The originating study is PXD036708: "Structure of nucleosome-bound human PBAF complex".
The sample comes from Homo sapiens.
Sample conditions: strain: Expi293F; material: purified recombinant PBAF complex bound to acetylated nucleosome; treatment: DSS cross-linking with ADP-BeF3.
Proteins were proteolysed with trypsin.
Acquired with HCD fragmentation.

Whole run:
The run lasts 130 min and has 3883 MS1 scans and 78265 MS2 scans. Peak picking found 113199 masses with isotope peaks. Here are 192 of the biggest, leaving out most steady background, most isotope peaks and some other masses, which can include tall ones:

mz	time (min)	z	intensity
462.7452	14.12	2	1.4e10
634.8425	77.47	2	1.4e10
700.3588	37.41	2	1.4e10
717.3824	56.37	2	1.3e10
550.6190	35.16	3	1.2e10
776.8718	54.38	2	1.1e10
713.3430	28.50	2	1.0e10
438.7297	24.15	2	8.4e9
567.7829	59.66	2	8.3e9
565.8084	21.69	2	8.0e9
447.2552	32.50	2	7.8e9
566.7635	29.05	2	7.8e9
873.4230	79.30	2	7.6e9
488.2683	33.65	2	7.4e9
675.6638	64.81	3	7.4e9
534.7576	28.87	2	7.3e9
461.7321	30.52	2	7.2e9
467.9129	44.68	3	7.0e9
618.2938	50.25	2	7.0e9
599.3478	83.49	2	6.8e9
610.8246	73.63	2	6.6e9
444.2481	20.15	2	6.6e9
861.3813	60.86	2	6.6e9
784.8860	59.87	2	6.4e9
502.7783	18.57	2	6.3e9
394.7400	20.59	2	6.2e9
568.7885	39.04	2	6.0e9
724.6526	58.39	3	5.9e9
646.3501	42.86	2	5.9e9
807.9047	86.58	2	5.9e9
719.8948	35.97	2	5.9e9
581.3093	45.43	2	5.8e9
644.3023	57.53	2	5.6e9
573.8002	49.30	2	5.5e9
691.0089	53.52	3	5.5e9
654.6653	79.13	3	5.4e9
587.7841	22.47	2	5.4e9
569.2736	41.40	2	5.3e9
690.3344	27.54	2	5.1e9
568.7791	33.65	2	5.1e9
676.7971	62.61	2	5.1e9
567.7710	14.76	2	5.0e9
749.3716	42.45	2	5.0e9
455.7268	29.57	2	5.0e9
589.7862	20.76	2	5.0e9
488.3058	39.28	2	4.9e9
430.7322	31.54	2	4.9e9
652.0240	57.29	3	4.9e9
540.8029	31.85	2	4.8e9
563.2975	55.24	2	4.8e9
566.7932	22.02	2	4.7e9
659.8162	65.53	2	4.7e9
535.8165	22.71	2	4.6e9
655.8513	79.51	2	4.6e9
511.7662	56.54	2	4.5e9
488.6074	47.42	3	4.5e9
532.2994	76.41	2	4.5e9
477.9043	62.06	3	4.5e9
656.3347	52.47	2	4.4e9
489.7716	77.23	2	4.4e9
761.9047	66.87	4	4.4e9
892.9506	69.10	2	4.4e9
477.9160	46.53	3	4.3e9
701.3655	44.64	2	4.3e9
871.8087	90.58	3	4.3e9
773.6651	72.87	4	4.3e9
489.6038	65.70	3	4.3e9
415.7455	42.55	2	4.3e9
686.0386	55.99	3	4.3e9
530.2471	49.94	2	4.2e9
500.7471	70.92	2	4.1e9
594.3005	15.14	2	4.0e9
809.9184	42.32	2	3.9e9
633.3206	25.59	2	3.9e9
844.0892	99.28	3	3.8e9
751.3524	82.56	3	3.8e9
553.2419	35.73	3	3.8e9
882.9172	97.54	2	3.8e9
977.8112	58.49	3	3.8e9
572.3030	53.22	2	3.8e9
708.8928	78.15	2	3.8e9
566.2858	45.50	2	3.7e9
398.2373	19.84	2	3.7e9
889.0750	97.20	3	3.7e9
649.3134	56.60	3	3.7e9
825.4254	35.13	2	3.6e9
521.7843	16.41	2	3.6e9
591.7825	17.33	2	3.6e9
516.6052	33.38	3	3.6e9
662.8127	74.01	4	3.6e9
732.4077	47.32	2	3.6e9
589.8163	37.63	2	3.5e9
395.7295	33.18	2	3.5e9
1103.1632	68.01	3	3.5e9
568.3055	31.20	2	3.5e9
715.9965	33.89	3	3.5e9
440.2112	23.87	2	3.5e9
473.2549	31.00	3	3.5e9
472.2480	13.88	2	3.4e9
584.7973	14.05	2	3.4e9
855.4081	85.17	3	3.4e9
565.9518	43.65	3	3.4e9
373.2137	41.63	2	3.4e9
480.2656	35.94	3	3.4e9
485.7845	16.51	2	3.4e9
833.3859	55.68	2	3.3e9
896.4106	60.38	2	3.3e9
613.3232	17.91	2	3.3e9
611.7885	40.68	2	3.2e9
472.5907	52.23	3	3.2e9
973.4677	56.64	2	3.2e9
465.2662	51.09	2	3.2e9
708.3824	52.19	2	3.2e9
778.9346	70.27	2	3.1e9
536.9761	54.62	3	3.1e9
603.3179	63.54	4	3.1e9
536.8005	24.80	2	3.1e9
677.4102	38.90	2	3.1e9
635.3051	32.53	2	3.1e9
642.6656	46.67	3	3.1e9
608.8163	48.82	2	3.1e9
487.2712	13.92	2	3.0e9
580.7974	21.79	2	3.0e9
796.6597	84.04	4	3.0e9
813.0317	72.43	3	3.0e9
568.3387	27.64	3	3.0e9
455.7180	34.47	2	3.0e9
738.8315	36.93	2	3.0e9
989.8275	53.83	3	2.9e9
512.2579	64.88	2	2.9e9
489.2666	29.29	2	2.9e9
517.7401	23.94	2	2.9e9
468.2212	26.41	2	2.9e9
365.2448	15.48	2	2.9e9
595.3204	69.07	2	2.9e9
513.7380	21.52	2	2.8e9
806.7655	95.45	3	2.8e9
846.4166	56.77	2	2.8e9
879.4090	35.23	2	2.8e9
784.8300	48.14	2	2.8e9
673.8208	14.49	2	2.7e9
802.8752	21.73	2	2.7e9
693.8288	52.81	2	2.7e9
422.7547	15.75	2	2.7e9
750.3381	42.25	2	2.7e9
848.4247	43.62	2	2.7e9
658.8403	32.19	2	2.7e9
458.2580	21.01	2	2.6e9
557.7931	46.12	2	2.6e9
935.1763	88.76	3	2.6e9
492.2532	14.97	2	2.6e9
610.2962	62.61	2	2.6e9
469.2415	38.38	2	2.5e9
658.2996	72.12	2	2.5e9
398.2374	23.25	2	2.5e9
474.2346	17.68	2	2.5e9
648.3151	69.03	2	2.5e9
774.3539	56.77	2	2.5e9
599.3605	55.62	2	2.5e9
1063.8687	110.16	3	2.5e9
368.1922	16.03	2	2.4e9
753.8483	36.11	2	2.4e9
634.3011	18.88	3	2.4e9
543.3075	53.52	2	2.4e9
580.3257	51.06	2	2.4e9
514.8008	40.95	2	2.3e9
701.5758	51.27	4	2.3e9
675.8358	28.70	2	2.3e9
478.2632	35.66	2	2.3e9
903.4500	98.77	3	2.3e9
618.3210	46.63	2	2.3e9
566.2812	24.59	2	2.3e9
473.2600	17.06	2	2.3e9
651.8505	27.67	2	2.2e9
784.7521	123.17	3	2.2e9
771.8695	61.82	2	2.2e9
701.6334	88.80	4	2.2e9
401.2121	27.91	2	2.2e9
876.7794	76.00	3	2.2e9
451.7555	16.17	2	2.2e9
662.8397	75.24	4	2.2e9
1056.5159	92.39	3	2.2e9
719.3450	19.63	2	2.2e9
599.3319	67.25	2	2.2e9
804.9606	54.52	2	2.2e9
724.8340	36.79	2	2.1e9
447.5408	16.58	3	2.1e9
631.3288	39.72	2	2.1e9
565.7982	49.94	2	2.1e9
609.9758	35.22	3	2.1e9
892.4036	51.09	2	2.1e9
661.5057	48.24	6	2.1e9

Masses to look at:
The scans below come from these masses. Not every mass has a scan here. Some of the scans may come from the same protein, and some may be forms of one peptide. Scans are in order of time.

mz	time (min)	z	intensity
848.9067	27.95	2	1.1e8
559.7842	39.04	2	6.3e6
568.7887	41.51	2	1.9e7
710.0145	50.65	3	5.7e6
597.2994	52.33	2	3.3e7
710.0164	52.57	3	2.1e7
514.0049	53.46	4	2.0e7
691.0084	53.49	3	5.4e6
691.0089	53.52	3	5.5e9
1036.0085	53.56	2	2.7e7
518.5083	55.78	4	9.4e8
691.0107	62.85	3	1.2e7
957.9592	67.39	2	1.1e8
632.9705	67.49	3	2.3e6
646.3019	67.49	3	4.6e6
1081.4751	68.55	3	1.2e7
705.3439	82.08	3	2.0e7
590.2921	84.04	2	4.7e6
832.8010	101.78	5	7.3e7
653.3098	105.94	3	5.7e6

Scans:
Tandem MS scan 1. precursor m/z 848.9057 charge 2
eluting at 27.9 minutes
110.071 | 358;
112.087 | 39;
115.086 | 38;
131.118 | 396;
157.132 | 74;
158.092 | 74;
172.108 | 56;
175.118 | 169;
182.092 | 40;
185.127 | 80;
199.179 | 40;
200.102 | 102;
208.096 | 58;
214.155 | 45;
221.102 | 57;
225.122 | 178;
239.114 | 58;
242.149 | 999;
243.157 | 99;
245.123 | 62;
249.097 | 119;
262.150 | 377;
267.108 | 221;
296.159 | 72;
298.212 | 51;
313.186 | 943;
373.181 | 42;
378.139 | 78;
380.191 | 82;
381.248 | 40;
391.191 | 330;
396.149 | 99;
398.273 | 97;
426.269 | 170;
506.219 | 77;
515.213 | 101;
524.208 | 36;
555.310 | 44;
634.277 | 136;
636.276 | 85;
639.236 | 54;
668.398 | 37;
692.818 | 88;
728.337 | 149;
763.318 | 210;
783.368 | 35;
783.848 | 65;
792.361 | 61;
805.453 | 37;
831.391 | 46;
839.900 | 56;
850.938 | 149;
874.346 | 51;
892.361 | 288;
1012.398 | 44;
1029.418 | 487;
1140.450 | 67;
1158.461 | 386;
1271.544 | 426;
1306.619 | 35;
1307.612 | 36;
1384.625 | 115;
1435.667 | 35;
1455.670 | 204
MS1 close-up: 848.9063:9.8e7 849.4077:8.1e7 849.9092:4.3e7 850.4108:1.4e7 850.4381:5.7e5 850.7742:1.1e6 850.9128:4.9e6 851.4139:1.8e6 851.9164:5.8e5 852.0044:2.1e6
Potential peptides:
1. LQAILEHEEQDESR, 99%
From: SWI/SNF-related matrix-associated actin-dependent regulator of chromatin subfamily A member 4 (SMARCA4, P51532)
Ion assignments:
110.071  Imm-H
112.087  Imm-R-NH3
157.132  int(AI-CO)
158.092  y1-NH3
172.108  int(QA-CO)
175.118  y1
185.127  int(AI)
200.102  int(QA)
214.155  a2
225.122  b2-NH3
239.114  int(EH-CO)
242.149  b2
245.123  y2-NH3
249.097  int(EH-H2O)
262.150  y2
267.108  int(EH)
296.159  b3-NH3
298.212  int(AIL)
313.186  b3
373.181  y3-H2O
378.139  int(EHE-H2O)
380.191  int(LEH)
391.191  y3
396.149  int(EHE)
398.273  a4
426.269  b4
506.219  y4
515.213  y8++
524.208  int(HEEQ)
634.277  y5
636.276  y10++
668.398  b6
692.818  y11++
728.337  y12++
763.318  y6
783.368  y13-H2O++
783.848  y13-NH3++
792.361  y13++
805.453  b7
839.900  precursor-H2O++
874.346  y7-H2O
892.361  y7
1012.398  y8-NH3
1029.418  y8
1140.450  y9-H2O
1158.461  y9
1271.544  y10
1306.619  b11
1307.612  b11 13C
1384.625  y11
1435.667  b12
1455.670  y12

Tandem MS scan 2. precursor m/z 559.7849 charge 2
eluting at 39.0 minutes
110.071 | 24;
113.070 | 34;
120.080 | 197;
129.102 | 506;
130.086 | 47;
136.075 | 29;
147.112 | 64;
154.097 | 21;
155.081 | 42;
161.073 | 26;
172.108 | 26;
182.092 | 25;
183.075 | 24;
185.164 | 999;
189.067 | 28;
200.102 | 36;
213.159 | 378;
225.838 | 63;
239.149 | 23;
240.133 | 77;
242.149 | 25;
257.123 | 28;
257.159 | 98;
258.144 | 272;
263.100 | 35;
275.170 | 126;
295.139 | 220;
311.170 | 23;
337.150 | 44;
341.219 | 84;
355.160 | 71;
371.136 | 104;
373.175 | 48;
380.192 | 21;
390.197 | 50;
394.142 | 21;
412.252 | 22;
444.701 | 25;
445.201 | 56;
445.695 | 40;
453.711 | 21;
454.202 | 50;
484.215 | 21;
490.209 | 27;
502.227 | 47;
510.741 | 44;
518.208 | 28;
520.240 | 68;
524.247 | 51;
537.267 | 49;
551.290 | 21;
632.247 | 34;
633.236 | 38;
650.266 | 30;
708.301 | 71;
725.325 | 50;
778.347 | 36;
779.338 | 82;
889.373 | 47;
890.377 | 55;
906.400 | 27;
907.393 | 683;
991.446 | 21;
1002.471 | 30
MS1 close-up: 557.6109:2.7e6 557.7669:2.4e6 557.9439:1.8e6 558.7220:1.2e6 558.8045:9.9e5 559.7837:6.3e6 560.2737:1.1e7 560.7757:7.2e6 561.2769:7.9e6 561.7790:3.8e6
Potential peptides: no peptide assigned

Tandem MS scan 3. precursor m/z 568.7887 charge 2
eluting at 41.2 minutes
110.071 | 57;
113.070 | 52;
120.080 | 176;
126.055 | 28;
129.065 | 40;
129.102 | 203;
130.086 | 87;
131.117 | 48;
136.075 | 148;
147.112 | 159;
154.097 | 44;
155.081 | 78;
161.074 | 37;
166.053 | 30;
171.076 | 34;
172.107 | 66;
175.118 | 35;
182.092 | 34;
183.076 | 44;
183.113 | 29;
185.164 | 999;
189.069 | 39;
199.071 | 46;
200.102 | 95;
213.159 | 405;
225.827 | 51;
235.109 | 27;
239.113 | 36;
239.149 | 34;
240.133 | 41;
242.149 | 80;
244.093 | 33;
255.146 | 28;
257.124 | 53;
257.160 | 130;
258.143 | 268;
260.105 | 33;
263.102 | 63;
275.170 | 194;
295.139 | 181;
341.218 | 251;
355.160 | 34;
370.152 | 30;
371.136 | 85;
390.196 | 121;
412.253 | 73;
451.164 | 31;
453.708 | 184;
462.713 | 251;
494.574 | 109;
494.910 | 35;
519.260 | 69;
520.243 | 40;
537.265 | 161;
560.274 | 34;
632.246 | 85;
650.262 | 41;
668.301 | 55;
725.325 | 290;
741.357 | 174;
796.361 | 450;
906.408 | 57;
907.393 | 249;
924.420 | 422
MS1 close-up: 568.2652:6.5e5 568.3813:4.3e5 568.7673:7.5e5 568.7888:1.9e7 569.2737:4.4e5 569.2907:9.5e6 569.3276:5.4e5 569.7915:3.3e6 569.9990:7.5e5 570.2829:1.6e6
Potential peptides:
1. VIQAGMFDQK, 99%
From: SWI/SNF-related matrix-associated actin-dependent regulator of chromatin subfamily A member 4 (SMARCA4, P51532) (or a close relative)
Ion assignments:
120.080  Imm-F
129.065  int(AG)
129.102  y1-H2O
130.086  y1-NH3
147.112  y1
161.074  int(GM-CO)
172.107  int(QA-CO)
185.164  a2
189.069  int(GM)
200.102  int(QA)
213.159  b2
235.109  int(FD-CO)
242.149  int(IQ)
244.093  int(DQ)
257.124  int(QAG)
257.160  y2-H2O
258.143  y2-NH3
260.105  int(AGM)
263.102  int(FD)
275.170  y2
341.218  b3
390.196  y3
412.253  b4
451.164  int(GMFD)
453.708  y8-H2O++
462.713  y8++
519.260  y9++
520.243  y4-NH3
537.265  y4
560.274  precursor-NH3++
668.301  y5
725.325  y6
796.361  y7
906.408  y8-H2O
907.393  y8-NH3
924.420  y8

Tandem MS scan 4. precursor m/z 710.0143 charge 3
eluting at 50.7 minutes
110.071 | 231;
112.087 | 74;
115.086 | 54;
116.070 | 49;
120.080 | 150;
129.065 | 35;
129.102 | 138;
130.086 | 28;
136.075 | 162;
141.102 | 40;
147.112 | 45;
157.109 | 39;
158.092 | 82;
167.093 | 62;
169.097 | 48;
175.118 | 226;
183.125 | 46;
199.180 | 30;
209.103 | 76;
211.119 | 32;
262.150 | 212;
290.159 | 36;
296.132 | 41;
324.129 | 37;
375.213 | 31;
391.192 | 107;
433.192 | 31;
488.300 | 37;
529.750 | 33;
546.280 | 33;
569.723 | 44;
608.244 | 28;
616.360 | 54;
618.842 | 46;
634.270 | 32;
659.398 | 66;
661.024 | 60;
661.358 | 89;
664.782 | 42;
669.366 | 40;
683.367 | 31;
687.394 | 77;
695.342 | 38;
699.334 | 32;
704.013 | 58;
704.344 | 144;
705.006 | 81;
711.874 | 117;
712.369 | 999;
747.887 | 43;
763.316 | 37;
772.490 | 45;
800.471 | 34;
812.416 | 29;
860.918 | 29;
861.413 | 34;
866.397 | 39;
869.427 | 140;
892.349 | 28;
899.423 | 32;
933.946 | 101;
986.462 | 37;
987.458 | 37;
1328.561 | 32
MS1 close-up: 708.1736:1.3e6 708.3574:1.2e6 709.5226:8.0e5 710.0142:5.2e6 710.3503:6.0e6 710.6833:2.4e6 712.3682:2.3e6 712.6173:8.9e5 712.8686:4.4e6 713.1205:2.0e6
Relative to scan 1, the neutral mass is about 431.22 Da heavier. Recurring here: scan 1's y1, y2, y3, y5, y6 and y7.
Potential peptides:
1. RAFLQAILEH(cam)EEQDESR, 55%
2. RAFLQAILE(cam)HEEQDESR, 20%
3. anything else, 25%
These differ only in where the modification sits.
From: SWI/SNF-related matrix-associated actin-dependent regulator of chromatin subfamily A member 4 (SMARCA4, P51532), if the peptide is right
Ion assignments, taking the likeliest candidate:
110.071  Imm-H
112.087  Imm-R-NH3
120.080  Imm-F
157.109  y1-H2O
158.092  y1-NH3
175.118  y1
211.119  b2-NH3
262.150  y2
296.132  int(EH(cam)-CO)
324.129  int(EH(cam))
375.213  b3
391.192  y3
488.300  b4
608.244  y9++
616.360  b5
618.842  b10++
634.270  y5
659.398  a6
664.782  y10++
683.367  b11++
687.394  b6
704.013  precursor-H2O+++
704.344  precursor-NH3+++
747.887  b12++
763.316  y6
800.471  b7
860.918  b14-NH3++
861.413  b14-NH3++ 13C
869.427  b14++
892.349  y7
933.946  b15++
986.462  y16++
1328.561  y10

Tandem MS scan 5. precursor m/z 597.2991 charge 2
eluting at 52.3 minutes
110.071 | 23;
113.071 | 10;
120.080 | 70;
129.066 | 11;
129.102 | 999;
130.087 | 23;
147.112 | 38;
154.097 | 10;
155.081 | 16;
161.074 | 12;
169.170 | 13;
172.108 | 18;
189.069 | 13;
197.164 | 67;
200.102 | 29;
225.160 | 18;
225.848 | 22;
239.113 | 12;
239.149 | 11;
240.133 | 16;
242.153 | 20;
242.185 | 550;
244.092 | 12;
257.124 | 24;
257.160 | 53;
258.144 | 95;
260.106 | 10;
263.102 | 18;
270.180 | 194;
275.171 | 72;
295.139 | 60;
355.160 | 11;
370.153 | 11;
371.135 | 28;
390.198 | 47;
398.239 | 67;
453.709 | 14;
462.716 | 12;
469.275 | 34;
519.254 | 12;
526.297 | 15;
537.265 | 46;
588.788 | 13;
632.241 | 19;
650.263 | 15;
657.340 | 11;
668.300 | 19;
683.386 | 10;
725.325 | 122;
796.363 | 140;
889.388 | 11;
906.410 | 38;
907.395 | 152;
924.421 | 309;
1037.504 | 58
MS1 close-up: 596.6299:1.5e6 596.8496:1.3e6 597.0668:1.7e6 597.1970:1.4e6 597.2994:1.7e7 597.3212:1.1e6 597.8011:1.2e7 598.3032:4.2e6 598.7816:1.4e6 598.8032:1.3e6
Relative to scan 3, the neutral mass is about 57.02 Da heavier. The peaks in common include that scan's y3, y4, y5, y6, y7, y8, y8++ and y9++. Shifted by that mass: that scan's b2 to 270.180, b3 to 398.239, b4 to 469.275.
Potential peptides:
1. (cam)-VIQAGMFDQK, 80%
2. anything else, 20%
From: SWI/SNF-related matrix-associated actin-dependent regulator of chromatin subfamily A member 4 (SMARCA4, P51532) (or a close relative), if the peptide is right
Ion assignments:
120.080  Imm-F
129.066  int(AG)
129.102  a1
130.087  y1-NH3
147.112  y1
161.074  int(GM-CO)
172.108  int(QA-CO)
189.069  int(GM)
200.102  int(QA)
242.185  a2
244.092  int(DQ)
257.124  int(QAG)
257.160  y2-H2O
258.144  y2-NH3
260.106  int(AGM)
263.102  int(FD)
270.180  b2
275.171  y2
390.198  y3
398.239  b3
453.709  y8-H2O++
462.716  y8++
469.275  b4
519.254  y9++
526.297  b5
537.265  y4
588.788  precursor-NH3++
657.340  b6
668.300  y5
725.325  y6
796.363  y7
906.410  y8-H2O
907.395  y8-NH3
924.421  y8
1037.504  y9

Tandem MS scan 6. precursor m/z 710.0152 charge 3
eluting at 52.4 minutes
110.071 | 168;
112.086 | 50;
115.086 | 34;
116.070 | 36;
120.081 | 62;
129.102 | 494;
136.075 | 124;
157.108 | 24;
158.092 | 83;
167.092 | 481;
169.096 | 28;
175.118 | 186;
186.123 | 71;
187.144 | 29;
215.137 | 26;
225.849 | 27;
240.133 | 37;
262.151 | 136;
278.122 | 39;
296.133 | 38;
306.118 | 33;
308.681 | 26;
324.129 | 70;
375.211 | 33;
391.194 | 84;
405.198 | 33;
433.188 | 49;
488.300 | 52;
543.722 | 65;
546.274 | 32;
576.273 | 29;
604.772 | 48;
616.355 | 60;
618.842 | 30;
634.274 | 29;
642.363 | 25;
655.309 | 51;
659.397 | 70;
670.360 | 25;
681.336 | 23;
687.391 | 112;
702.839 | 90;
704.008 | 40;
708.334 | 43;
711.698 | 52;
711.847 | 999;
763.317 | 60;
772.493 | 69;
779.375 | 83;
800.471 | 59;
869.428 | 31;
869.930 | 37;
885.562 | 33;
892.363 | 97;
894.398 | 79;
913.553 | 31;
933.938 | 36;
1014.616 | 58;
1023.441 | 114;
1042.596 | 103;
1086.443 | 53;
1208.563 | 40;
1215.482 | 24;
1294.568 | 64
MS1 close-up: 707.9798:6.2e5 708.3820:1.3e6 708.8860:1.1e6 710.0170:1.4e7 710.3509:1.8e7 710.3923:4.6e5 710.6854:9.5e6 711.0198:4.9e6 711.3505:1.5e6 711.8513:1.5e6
Relative to scan 1, the neutral mass is about 431.23 Da heavier. Recurring here: that scan's y1, y2, y3, y5, y6 and y7.
Potential peptides:
1. RAFLQAILEH(cam)EEQDESR, 90%
From: SWI/SNF-related matrix-associated actin-dependent regulator of chromatin subfamily A member 4 (SMARCA4, P51532)
Ion assignments:
110.071  Imm-H
112.086  Imm-R-NH3
120.081  Imm-F
157.108  y1-H2O
158.092  y1-NH3
175.118  y1
262.151  y2
308.681  b5++
375.211  b3
391.194  y3
488.300  b4
543.722  y8++
616.355  b5
618.842  b10++
634.274  y5
659.397  a6
670.360  b6-NH3
687.391  b6
704.008  precursor-H2O+++
763.317  y6
800.471  b7
869.428  b14++
869.930  b14++ 13C
885.562  a8
892.363  y7
913.553  b8
933.938  b15++
1042.596  b9
1086.443  y8
1215.482  y9

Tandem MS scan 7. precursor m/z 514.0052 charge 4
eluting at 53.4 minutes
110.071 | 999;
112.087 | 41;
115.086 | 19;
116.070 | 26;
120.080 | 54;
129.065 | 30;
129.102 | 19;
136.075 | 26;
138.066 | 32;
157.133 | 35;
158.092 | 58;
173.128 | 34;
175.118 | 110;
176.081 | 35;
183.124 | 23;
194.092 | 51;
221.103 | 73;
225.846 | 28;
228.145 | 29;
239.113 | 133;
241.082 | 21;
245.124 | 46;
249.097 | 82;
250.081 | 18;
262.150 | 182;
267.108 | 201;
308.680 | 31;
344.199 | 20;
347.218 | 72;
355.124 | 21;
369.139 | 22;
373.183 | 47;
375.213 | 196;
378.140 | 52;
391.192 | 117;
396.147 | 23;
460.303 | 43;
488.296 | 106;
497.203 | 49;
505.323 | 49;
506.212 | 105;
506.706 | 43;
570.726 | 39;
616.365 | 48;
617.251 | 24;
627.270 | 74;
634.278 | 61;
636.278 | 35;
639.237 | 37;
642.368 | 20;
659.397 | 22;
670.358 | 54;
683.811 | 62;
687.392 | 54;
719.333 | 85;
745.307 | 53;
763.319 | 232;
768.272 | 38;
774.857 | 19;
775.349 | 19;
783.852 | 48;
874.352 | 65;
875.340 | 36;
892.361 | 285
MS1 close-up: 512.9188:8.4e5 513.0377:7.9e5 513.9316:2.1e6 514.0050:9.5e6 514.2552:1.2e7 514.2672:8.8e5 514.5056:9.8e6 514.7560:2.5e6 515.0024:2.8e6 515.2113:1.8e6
Potential peptides: no reliable match

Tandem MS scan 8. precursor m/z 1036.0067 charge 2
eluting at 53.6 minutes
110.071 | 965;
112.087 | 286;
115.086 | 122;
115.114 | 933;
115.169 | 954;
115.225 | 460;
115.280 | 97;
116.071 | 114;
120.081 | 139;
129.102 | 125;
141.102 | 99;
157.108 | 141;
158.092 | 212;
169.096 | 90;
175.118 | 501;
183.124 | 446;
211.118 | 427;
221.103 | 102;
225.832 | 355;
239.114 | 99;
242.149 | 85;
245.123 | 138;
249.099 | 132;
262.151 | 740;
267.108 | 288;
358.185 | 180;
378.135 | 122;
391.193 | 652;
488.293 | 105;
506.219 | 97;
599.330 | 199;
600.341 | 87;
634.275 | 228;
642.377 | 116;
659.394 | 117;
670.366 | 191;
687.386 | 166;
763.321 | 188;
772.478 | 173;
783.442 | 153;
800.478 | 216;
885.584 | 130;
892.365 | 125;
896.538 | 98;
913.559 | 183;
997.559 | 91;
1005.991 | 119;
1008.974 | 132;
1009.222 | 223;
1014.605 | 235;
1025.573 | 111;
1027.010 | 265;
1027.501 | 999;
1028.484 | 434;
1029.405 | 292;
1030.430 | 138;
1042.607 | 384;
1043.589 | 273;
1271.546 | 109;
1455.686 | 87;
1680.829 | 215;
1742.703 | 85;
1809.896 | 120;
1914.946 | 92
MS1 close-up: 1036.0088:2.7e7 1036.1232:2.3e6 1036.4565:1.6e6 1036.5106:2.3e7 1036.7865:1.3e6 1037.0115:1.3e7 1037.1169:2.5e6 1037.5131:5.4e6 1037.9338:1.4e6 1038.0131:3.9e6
Relative to scan 6, this peptide measures about 57.02 Da lighter. Shared peaks include that scan's b8, b9, y1, y2, y3, y5, y6 and y7. Shifted by that mass: scan 6's y8 to 1029.405.
Potential peptides:
1. RAFLQAILEHEEQDESR, 99%
From: SWI/SNF-related matrix-associated actin-dependent regulator of chromatin subfamily A member 4 (SMARCA4, P51532)
Ion assignments:
110.071  Imm-H
112.087  Imm-R-NH3
120.081  Imm-F
157.108  y1-H2O
158.092  y1-NH3
175.118  y1
211.118  b2-NH3
239.114  int(EH-CO)
242.149  int(LQ)
245.123  y2-NH3
249.099  int(EH-H2O)
262.151  y2
267.108  int(EH)
358.185  b3-NH3
391.193  y3
488.293  b4
506.219  y4
599.330  b5-NH3
634.275  y5
659.394  a6
670.366  b6-NH3
687.386  b6
763.321  y6
772.478  a7
783.442  b7-NH3
800.478  b7
892.365  y7
896.538  b8-NH3
913.559  b8
1014.605  a9
1025.573  b9-NH3
1027.010  precursor-H2O++
1027.501  precursor-NH3++
1029.405  y8
1042.607  b9
1271.546  y10
1455.686  y12
1680.829  b14
1809.896  b15
1914.946  y16

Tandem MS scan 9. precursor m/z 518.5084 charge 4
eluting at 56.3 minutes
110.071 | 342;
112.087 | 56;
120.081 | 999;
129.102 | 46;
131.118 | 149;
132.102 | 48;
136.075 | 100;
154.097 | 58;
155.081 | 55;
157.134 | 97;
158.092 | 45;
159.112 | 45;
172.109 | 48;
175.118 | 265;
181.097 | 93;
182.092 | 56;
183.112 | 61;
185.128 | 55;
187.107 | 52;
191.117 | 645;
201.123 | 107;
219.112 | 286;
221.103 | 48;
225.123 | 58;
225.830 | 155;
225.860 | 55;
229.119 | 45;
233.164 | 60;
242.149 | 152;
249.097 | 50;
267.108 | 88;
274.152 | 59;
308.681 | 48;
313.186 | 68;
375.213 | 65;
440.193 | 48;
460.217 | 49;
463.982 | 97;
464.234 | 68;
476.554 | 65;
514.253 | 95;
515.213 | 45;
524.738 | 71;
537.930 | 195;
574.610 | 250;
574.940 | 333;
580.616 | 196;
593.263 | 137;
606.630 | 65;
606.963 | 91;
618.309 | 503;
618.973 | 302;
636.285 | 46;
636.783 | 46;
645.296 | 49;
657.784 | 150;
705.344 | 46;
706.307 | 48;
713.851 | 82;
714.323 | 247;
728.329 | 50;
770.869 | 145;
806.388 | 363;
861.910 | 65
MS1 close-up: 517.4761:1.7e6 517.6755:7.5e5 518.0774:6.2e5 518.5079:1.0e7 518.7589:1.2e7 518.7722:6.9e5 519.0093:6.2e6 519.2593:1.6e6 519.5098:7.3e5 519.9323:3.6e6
Potential peptides: no confident match

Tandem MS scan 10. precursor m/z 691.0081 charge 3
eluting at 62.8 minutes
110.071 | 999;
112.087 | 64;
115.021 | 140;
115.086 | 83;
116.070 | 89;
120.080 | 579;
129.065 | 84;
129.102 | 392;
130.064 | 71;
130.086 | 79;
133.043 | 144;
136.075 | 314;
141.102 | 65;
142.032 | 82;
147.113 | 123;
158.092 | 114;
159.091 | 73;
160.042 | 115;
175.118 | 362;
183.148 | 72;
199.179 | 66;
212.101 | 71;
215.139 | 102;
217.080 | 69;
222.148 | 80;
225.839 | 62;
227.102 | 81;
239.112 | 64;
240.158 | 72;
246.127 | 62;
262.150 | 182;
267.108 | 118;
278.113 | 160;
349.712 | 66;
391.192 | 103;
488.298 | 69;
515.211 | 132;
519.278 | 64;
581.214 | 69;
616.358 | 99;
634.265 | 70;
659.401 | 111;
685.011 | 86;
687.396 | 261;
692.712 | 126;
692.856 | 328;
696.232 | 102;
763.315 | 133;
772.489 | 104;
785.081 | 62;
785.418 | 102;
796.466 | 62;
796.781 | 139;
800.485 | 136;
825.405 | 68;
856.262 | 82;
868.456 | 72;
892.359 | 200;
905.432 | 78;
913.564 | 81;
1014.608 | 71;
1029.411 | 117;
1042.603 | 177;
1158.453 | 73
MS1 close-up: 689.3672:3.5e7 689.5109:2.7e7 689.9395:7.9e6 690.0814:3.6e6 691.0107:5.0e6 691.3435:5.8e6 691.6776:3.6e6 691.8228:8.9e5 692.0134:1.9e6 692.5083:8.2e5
Same neutral mass as scan 8, in a different charge state, but 9 min later. The peaks in common include that scan's b8, b9, y1, y2, y3, y6, y7 and y8.
Potential peptides:
1. RAFLQAILEHEEQDESR, 99%
From: SWI/SNF-related matrix-associated actin-dependent regulator of chromatin subfamily A member 4 (SMARCA4, P51532)
Ion assignments:
110.071  Imm-H
112.087  Imm-R-NH3
120.080  Imm-F
158.092  y1-NH3
175.118  y1
217.080  int(ES)
239.112  int(EH-CO)
262.150  y2
267.108  int(EH)
391.192  y3
488.298  b4
515.211  y8++
616.358  b5
659.401  a6
685.011  precursor-H2O+++
687.396  b6
763.315  y6
800.485  b7
892.359  y7
905.432  b15++
913.564  b8
1014.608  a9
1029.411  y8
1042.603  b9
1158.453  y9

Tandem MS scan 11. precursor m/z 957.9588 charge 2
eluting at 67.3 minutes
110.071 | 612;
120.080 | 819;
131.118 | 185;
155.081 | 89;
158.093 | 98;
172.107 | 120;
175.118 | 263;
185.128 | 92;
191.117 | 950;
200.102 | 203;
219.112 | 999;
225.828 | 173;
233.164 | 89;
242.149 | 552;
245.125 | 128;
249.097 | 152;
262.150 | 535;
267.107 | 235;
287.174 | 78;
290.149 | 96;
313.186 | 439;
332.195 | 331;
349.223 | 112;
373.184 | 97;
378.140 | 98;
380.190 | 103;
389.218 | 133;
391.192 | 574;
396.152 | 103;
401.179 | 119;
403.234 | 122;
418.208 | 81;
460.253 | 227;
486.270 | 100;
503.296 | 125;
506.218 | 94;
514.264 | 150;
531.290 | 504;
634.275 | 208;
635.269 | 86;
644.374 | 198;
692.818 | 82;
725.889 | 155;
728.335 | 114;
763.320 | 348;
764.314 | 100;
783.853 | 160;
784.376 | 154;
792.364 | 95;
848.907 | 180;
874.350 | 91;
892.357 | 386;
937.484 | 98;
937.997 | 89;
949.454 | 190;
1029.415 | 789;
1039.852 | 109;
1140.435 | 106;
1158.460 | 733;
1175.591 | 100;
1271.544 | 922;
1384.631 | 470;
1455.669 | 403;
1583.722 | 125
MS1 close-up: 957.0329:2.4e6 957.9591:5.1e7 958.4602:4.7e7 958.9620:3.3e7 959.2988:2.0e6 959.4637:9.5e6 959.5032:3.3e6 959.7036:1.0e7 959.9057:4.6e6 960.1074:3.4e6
Against scan 8, the neutral mass is about 156.10 Da lighter. The peaks in common include that scan's y3, y4, y5, y6, y7, y8, y10 and y12. Shifted by that mass: scan 8's b4 to 332.195 (b3 here), b6 to 531.290 (b5 here), b7 to 644.374 (b6 here).
Potential peptides:
1. AFLQAILEHEEQDESR, 99%
From: SWI/SNF-related matrix-associated actin-dependent regulator of chromatin subfamily A member 4 (SMARCA4, P51532)
Ion assignments:
110.071  Imm-H
120.080  Imm-F
158.093  y1-NH3
172.107  int(QA-CO)
175.118  y1
185.128  int(AI)
191.117  a2
200.102  int(QA)
219.112  b2
242.149  int(LQ)
245.125  y2-NH3
249.097  int(EH-H2O)
262.150  y2
267.107  int(EH)
313.186  int(LQA)
332.195  b3
373.184  y3-H2O
378.140  int(EHE-H2O)
380.190  int(LEH)
389.218  int(FLQ)
391.192  y3
396.152  int(EHE)
460.253  b4
503.296  a5
506.218  y4
514.264  b5-NH3
531.290  b5
634.275  y5
644.374  b6
692.818  y11++
728.335  y12++
763.320  y6
783.853  y13-NH3++
792.364  y13++
848.907  y14++
874.350  y7-H2O
892.357  y7
949.454  precursor-NH3++
1029.415  y8
1158.460  y9
1271.544  y10
1384.631  y11
1455.669  y12
1583.722  y13

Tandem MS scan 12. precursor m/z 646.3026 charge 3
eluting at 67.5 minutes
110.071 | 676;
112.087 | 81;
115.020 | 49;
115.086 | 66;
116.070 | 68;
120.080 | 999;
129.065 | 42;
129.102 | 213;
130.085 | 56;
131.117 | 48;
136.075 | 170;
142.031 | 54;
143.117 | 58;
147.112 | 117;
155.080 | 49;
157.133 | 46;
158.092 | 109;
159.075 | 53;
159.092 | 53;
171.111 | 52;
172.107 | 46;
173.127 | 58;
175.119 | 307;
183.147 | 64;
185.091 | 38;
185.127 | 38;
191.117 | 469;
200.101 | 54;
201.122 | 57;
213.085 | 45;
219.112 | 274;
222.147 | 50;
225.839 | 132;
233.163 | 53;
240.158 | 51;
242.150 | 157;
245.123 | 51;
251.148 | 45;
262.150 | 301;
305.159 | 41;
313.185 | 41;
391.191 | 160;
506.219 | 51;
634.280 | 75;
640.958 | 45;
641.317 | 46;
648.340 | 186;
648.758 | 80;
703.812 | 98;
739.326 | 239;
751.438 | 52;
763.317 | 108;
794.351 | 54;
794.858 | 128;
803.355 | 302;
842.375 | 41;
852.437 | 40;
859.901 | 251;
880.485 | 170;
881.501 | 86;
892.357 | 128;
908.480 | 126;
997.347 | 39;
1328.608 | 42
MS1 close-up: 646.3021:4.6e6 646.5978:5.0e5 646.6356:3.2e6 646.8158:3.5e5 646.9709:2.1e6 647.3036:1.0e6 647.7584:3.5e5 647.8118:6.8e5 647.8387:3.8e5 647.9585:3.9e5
Relative to scan 11, this peptide measures about 21.98 Da heavier. Shared peaks include scan 11's b2, y1, y2, y3, y4, y5, y6 and y7. Moved by the same mass, divided by the ion's charge: that scan's y11++ to 703.812, y12++ to 739.326, y13++ to 803.355, y14++ to 859.901.
Potential peptides:
1. AFLQAILEHEEQDESR and a sodium ion in place of a proton (+21.982 Da), position not fixed by the fragments, 90%
From: SWI/SNF-related matrix-associated actin-dependent regulator of chromatin subfamily A member 4 (SMARCA4, P51532)
Ion assignments:
110.071  Imm-H
112.087  Imm-R-NH3
120.080  Imm-F
157.133  int(AI-CO)
158.092  y1-NH3
172.107  int(QA-CO)
175.119  y1
185.127  int(AI)
191.117  a2
200.101  int(QA)
219.112  b2
242.150  int(LQ)
245.123  y2-NH3
262.150  y2
313.185  int(LQA)
391.191  y3
506.219  y4
634.280  y5
703.812  y11++
739.326  y12++
763.317  y6
794.351  y13-H2O++
803.355  y13++
859.901  y14++
880.485  a8
892.357  y7
908.480  b8

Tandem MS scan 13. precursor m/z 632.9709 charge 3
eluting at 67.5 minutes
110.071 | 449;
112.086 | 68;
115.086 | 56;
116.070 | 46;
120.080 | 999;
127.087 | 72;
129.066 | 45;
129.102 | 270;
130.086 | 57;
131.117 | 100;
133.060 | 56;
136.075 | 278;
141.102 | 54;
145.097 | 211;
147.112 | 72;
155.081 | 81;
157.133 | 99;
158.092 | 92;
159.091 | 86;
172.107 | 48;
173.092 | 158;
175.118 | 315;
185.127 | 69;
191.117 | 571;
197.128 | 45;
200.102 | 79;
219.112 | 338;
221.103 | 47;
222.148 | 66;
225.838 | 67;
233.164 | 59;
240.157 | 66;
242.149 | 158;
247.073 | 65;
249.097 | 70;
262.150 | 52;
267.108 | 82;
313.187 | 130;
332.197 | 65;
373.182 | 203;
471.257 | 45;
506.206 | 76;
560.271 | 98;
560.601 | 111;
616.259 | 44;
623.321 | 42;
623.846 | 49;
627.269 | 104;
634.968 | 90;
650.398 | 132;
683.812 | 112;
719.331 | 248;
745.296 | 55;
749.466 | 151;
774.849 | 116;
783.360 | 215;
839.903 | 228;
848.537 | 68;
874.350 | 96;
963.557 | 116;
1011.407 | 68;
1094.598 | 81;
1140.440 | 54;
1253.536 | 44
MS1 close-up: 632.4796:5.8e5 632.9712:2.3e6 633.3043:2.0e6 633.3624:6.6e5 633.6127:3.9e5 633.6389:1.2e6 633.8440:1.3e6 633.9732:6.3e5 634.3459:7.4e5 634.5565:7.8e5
Compared with scan 11, the neutral mass is about 18.01 Da lighter. The peaks in common include scan 11's b2, b3, y1 and y2. Moved by the same mass: scan 11's y3 to 373.182, y5 to 616.259, y7 to 874.350, y8 to 1011.407, y9 to 1140.440.
Potential peptides:
1. AFLQAILEHEEQDE(-h2o)SR, 55%
2. AFLQAILEHEEQD(-h2o)ESR, 20%
3. AFLQAILEHEEQDES(-h2o)R, 10%
4. anything else, 15%
These differ only in where the modification sits.
From: SWI/SNF-related matrix-associated actin-dependent regulator of chromatin subfamily A member 4 (SMARCA4, P51532)
Ion assignments, taking the likeliest candidate:
110.071  Imm-H
112.086  Imm-R-NH3
120.080  Imm-F
157.133  int(AI-CO)
158.092  y1-NH3
172.107  int(QA-CO)
175.118  y1
185.127  int(AI)
191.117  a2
200.102  int(QA)
219.112  b2
242.149  int(LQ)
249.097  int(EH-H2O)
262.150  y2
267.108  int(EH)
313.187  int(LQA)
332.197  b3
373.182  y3
506.206  y8++
560.271  y14+++
560.601  y14+++ 13C
616.259  y5
627.269  y10++
683.812  y11++
719.331  y12++
774.849  y13-NH3++
783.360  y13++
839.903  y14++
874.350  y7
1011.407  y8
1140.440  y9
1253.536  y10

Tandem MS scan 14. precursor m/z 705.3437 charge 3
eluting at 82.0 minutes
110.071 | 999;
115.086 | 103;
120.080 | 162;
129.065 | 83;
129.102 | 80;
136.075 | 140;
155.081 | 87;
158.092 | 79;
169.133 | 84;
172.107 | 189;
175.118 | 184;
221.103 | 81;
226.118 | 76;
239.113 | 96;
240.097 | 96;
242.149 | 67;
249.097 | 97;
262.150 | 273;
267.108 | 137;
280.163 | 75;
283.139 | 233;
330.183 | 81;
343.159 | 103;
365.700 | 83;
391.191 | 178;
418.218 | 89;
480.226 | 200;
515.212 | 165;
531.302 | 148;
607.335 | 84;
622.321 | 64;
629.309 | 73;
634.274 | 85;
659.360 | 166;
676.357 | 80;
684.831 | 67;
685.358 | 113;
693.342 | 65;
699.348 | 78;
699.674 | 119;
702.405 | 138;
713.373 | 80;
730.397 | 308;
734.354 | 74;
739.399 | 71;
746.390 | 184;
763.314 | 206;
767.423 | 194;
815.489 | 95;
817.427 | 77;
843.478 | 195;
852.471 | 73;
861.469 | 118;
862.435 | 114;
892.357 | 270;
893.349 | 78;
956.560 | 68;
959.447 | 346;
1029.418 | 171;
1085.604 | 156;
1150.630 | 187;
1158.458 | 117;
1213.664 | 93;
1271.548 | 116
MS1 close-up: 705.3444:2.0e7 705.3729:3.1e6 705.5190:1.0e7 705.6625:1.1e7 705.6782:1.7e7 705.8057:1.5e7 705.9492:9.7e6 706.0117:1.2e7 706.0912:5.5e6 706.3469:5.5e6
Relative to scan 6, this peptide measures about 14.01 Da lighter. Recurring here: that scan's y1, y2, y3, y5, y6 and y7.
Potential peptides:
1. (carb)-RAFLQAILEHEEQDESR, 85%
2. anything else, 15%
From: SWI/SNF-related matrix-associated actin-dependent regulator of chromatin subfamily A member 4 (SMARCA4, P51532)
Ion assignments:
110.071  Imm-H
120.080  Imm-F
158.092  y1-NH3
175.118  y1
239.113  int(EH-CO)
242.149  int(LQ)
249.097  int(EH-H2O)
262.150  y2
267.108  int(EH)
330.183  b5++
365.700  b6++
391.191  y3
418.218  b3
515.212  y8++
531.302  b4
634.274  y5
659.360  b5
676.357  b11++
699.674  precursor-NH3+++
702.405  a6
713.373  b6-NH3
730.397  b6
763.314  y6
815.489  a7
843.478  b7
892.357  y7
956.560  b8
1029.418  y8
1085.604  b9
1158.458  y9
1271.548  y10

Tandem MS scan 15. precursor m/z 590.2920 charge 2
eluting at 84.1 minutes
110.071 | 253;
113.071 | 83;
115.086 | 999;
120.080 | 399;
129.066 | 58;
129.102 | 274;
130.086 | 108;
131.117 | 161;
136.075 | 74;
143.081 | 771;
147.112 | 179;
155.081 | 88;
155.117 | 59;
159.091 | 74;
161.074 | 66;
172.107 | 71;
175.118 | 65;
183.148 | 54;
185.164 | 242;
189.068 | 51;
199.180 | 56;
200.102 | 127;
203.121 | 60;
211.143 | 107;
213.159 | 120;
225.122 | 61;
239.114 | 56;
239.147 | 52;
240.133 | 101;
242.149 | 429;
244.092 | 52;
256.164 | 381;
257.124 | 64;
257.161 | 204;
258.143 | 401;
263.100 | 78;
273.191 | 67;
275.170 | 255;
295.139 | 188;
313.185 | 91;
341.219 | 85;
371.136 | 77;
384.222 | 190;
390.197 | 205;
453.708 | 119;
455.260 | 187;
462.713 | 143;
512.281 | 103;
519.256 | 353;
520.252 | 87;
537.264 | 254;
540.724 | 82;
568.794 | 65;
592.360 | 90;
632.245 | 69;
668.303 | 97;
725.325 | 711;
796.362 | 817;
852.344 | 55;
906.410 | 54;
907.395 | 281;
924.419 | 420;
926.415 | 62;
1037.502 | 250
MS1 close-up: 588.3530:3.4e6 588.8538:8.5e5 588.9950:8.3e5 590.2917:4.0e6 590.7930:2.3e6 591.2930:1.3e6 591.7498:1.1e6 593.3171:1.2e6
Relative to scan 3, this peptide measures about 43.01 Da heavier. The peaks in common include that scan's y3, y4, y5, y6, y7, y8, y8++ and y9++. Moved by the same mass: scan 3's b2 to 256.164, b3 to 384.222, b4 to 455.260.
Potential peptides:
1. (carb)-VIQAGMFDQK, 85%
2. anything else, 15%
From: SWI/SNF-related matrix-associated actin-dependent regulator of chromatin subfamily A member 4 (SMARCA4, P51532) (or a close relative)
Ion assignments:
115.086  a1
120.080  Imm-F
129.066  int(AG)
129.102  y1-H2O
130.086  y1-NH3
143.081  b1
147.112  y1
161.074  int(GM-CO)
172.107  int(QA-CO)
189.068  int(GM)
200.102  int(QA)
242.149  int(IQ)
244.092  int(DQ)
256.164  b2
257.124  int(QAG)
257.161  y2-H2O
258.143  y2-NH3
263.100  int(FD)
275.170  y2
313.185  int(IQA)
384.222  b3
390.197  y3
453.708  y8-H2O++
455.260  b4
462.713  y8++
512.281  b5
519.256  y9++
537.264  y4
668.303  y5
725.325  y6
796.362  y7
906.410  y8-H2O
907.395  y8-NH3
924.419  y8
1037.502  y9

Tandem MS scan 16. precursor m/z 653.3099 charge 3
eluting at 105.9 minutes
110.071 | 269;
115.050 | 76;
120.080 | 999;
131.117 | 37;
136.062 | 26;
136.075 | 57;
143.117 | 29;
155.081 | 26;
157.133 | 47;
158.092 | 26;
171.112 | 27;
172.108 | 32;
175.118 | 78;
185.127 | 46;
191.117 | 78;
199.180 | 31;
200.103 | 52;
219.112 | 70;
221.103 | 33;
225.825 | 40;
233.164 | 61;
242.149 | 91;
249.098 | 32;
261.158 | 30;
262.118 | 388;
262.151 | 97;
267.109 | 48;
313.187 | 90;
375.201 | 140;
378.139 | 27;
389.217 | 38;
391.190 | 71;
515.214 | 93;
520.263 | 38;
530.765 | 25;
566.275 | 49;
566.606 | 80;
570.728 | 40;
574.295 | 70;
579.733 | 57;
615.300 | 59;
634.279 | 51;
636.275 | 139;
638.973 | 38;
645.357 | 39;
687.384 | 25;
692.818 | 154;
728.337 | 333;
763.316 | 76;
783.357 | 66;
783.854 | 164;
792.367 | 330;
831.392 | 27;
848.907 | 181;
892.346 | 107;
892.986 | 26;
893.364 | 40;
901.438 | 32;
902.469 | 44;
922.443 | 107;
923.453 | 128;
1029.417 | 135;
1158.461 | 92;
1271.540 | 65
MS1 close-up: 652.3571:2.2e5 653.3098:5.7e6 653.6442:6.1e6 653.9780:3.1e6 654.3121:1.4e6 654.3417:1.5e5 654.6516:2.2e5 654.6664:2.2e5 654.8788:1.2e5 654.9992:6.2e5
Against scan 11, the neutral mass is about 43.00 Da heavier. The peaks in common include that scan's y5, y6, y8, y9, y10, y11++, y12++ and y13++. Moved by the same mass: that scan's b2 to 262.118, b3 to 375.201, b5 to 574.295, b6 to 687.384.
Potential peptides:
1. (carb)-AFLQAILEHEEQDESR, 85%
2. anything else, 15%
From: SWI/SNF-related matrix-associated actin-dependent regulator of chromatin subfamily A member 4 (SMARCA4, P51532)
Ion assignments:
110.071  Imm-H
115.050  b1
120.080  Imm-F
157.133  int(AI-CO)
158.092  y1-NH3
172.108  int(QA-CO)
175.118  y1
185.127  int(AI)
200.103  int(QA)
233.164  int(FL-CO)
242.149  int(LQ)
249.098  int(EH-H2O)
261.158  int(FL)
262.118  b2
262.151  y2
267.109  int(EH)
313.187  int(LQA)
375.201  b3
389.217  int(FLQ)
391.190  y3
515.214  y8++
566.275  y14+++
566.606  y14+++ 13C
570.728  y9-H2O++
574.295  b5
579.733  y9++
615.300  y15+++
634.279  y5
636.275  y10++
687.384  b6
692.818  y11++
728.337  y12++
763.316  y6
783.357  y13-H2O++
783.854  y13-NH3++
792.367  y13++
922.443  y15++
1029.417  y8
1158.461  y9
1271.540  y10

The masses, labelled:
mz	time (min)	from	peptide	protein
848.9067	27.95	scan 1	LQAILEHEEQDESR	SMARCA4
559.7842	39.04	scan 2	unknown	-
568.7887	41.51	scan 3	VIQAGMFDQK	SMARCA4 (or a close relative)
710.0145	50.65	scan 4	RAFLQAILEH(cam)EEQDESR (uncertain)	SMARCA4, if the peptide is right
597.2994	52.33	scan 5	(cam)-VIQAGMFDQK (uncertain)	SMARCA4 (or a close relative), if the peptide is right
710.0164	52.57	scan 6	RAFLQAILEH(cam)EEQDESR	SMARCA4
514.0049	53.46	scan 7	unknown	-
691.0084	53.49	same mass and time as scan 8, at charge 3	RAFLQAILEHEEQDESR	SMARCA4
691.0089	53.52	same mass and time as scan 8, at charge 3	RAFLQAILEHEEQDESR	SMARCA4
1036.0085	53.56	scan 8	RAFLQAILEHEEQDESR	SMARCA4
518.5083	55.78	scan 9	unknown	-
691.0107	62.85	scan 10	RAFLQAILEHEEQDESR	SMARCA4
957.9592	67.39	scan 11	AFLQAILEHEEQDESR	SMARCA4
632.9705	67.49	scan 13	AFLQAILEHEEQDE(-h2o)SR (site uncertain)	SMARCA4
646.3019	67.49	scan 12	AFLQAILEHEEQDESR with a sodium ion in place of a proton (+21.982 Da); the site is not settled	SMARCA4
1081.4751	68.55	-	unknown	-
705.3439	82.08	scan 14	(carb)-RAFLQAILEHEEQDESR	SMARCA4
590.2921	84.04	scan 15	(carb)-VIQAGMFDQK	SMARCA4 (or a close relative)
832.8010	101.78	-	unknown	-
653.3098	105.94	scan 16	(carb)-AFLQAILEHEEQDESR	SMARCA4

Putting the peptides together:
- Scans 1, 3, 6, 8, 10, 11, 12, 13, 14, 15 and 16: 4 peptides of SWI/SNF-related matrix-associated actin-dependent regulator of chromatin subfamily A member 4 (SMARCA4, P51532). These scans cover residues 1228-1237 and 1244-1260 of its 1647 residues. 1 of the peptides could also come from a close relative. Scans 4 and 5 may belong here too.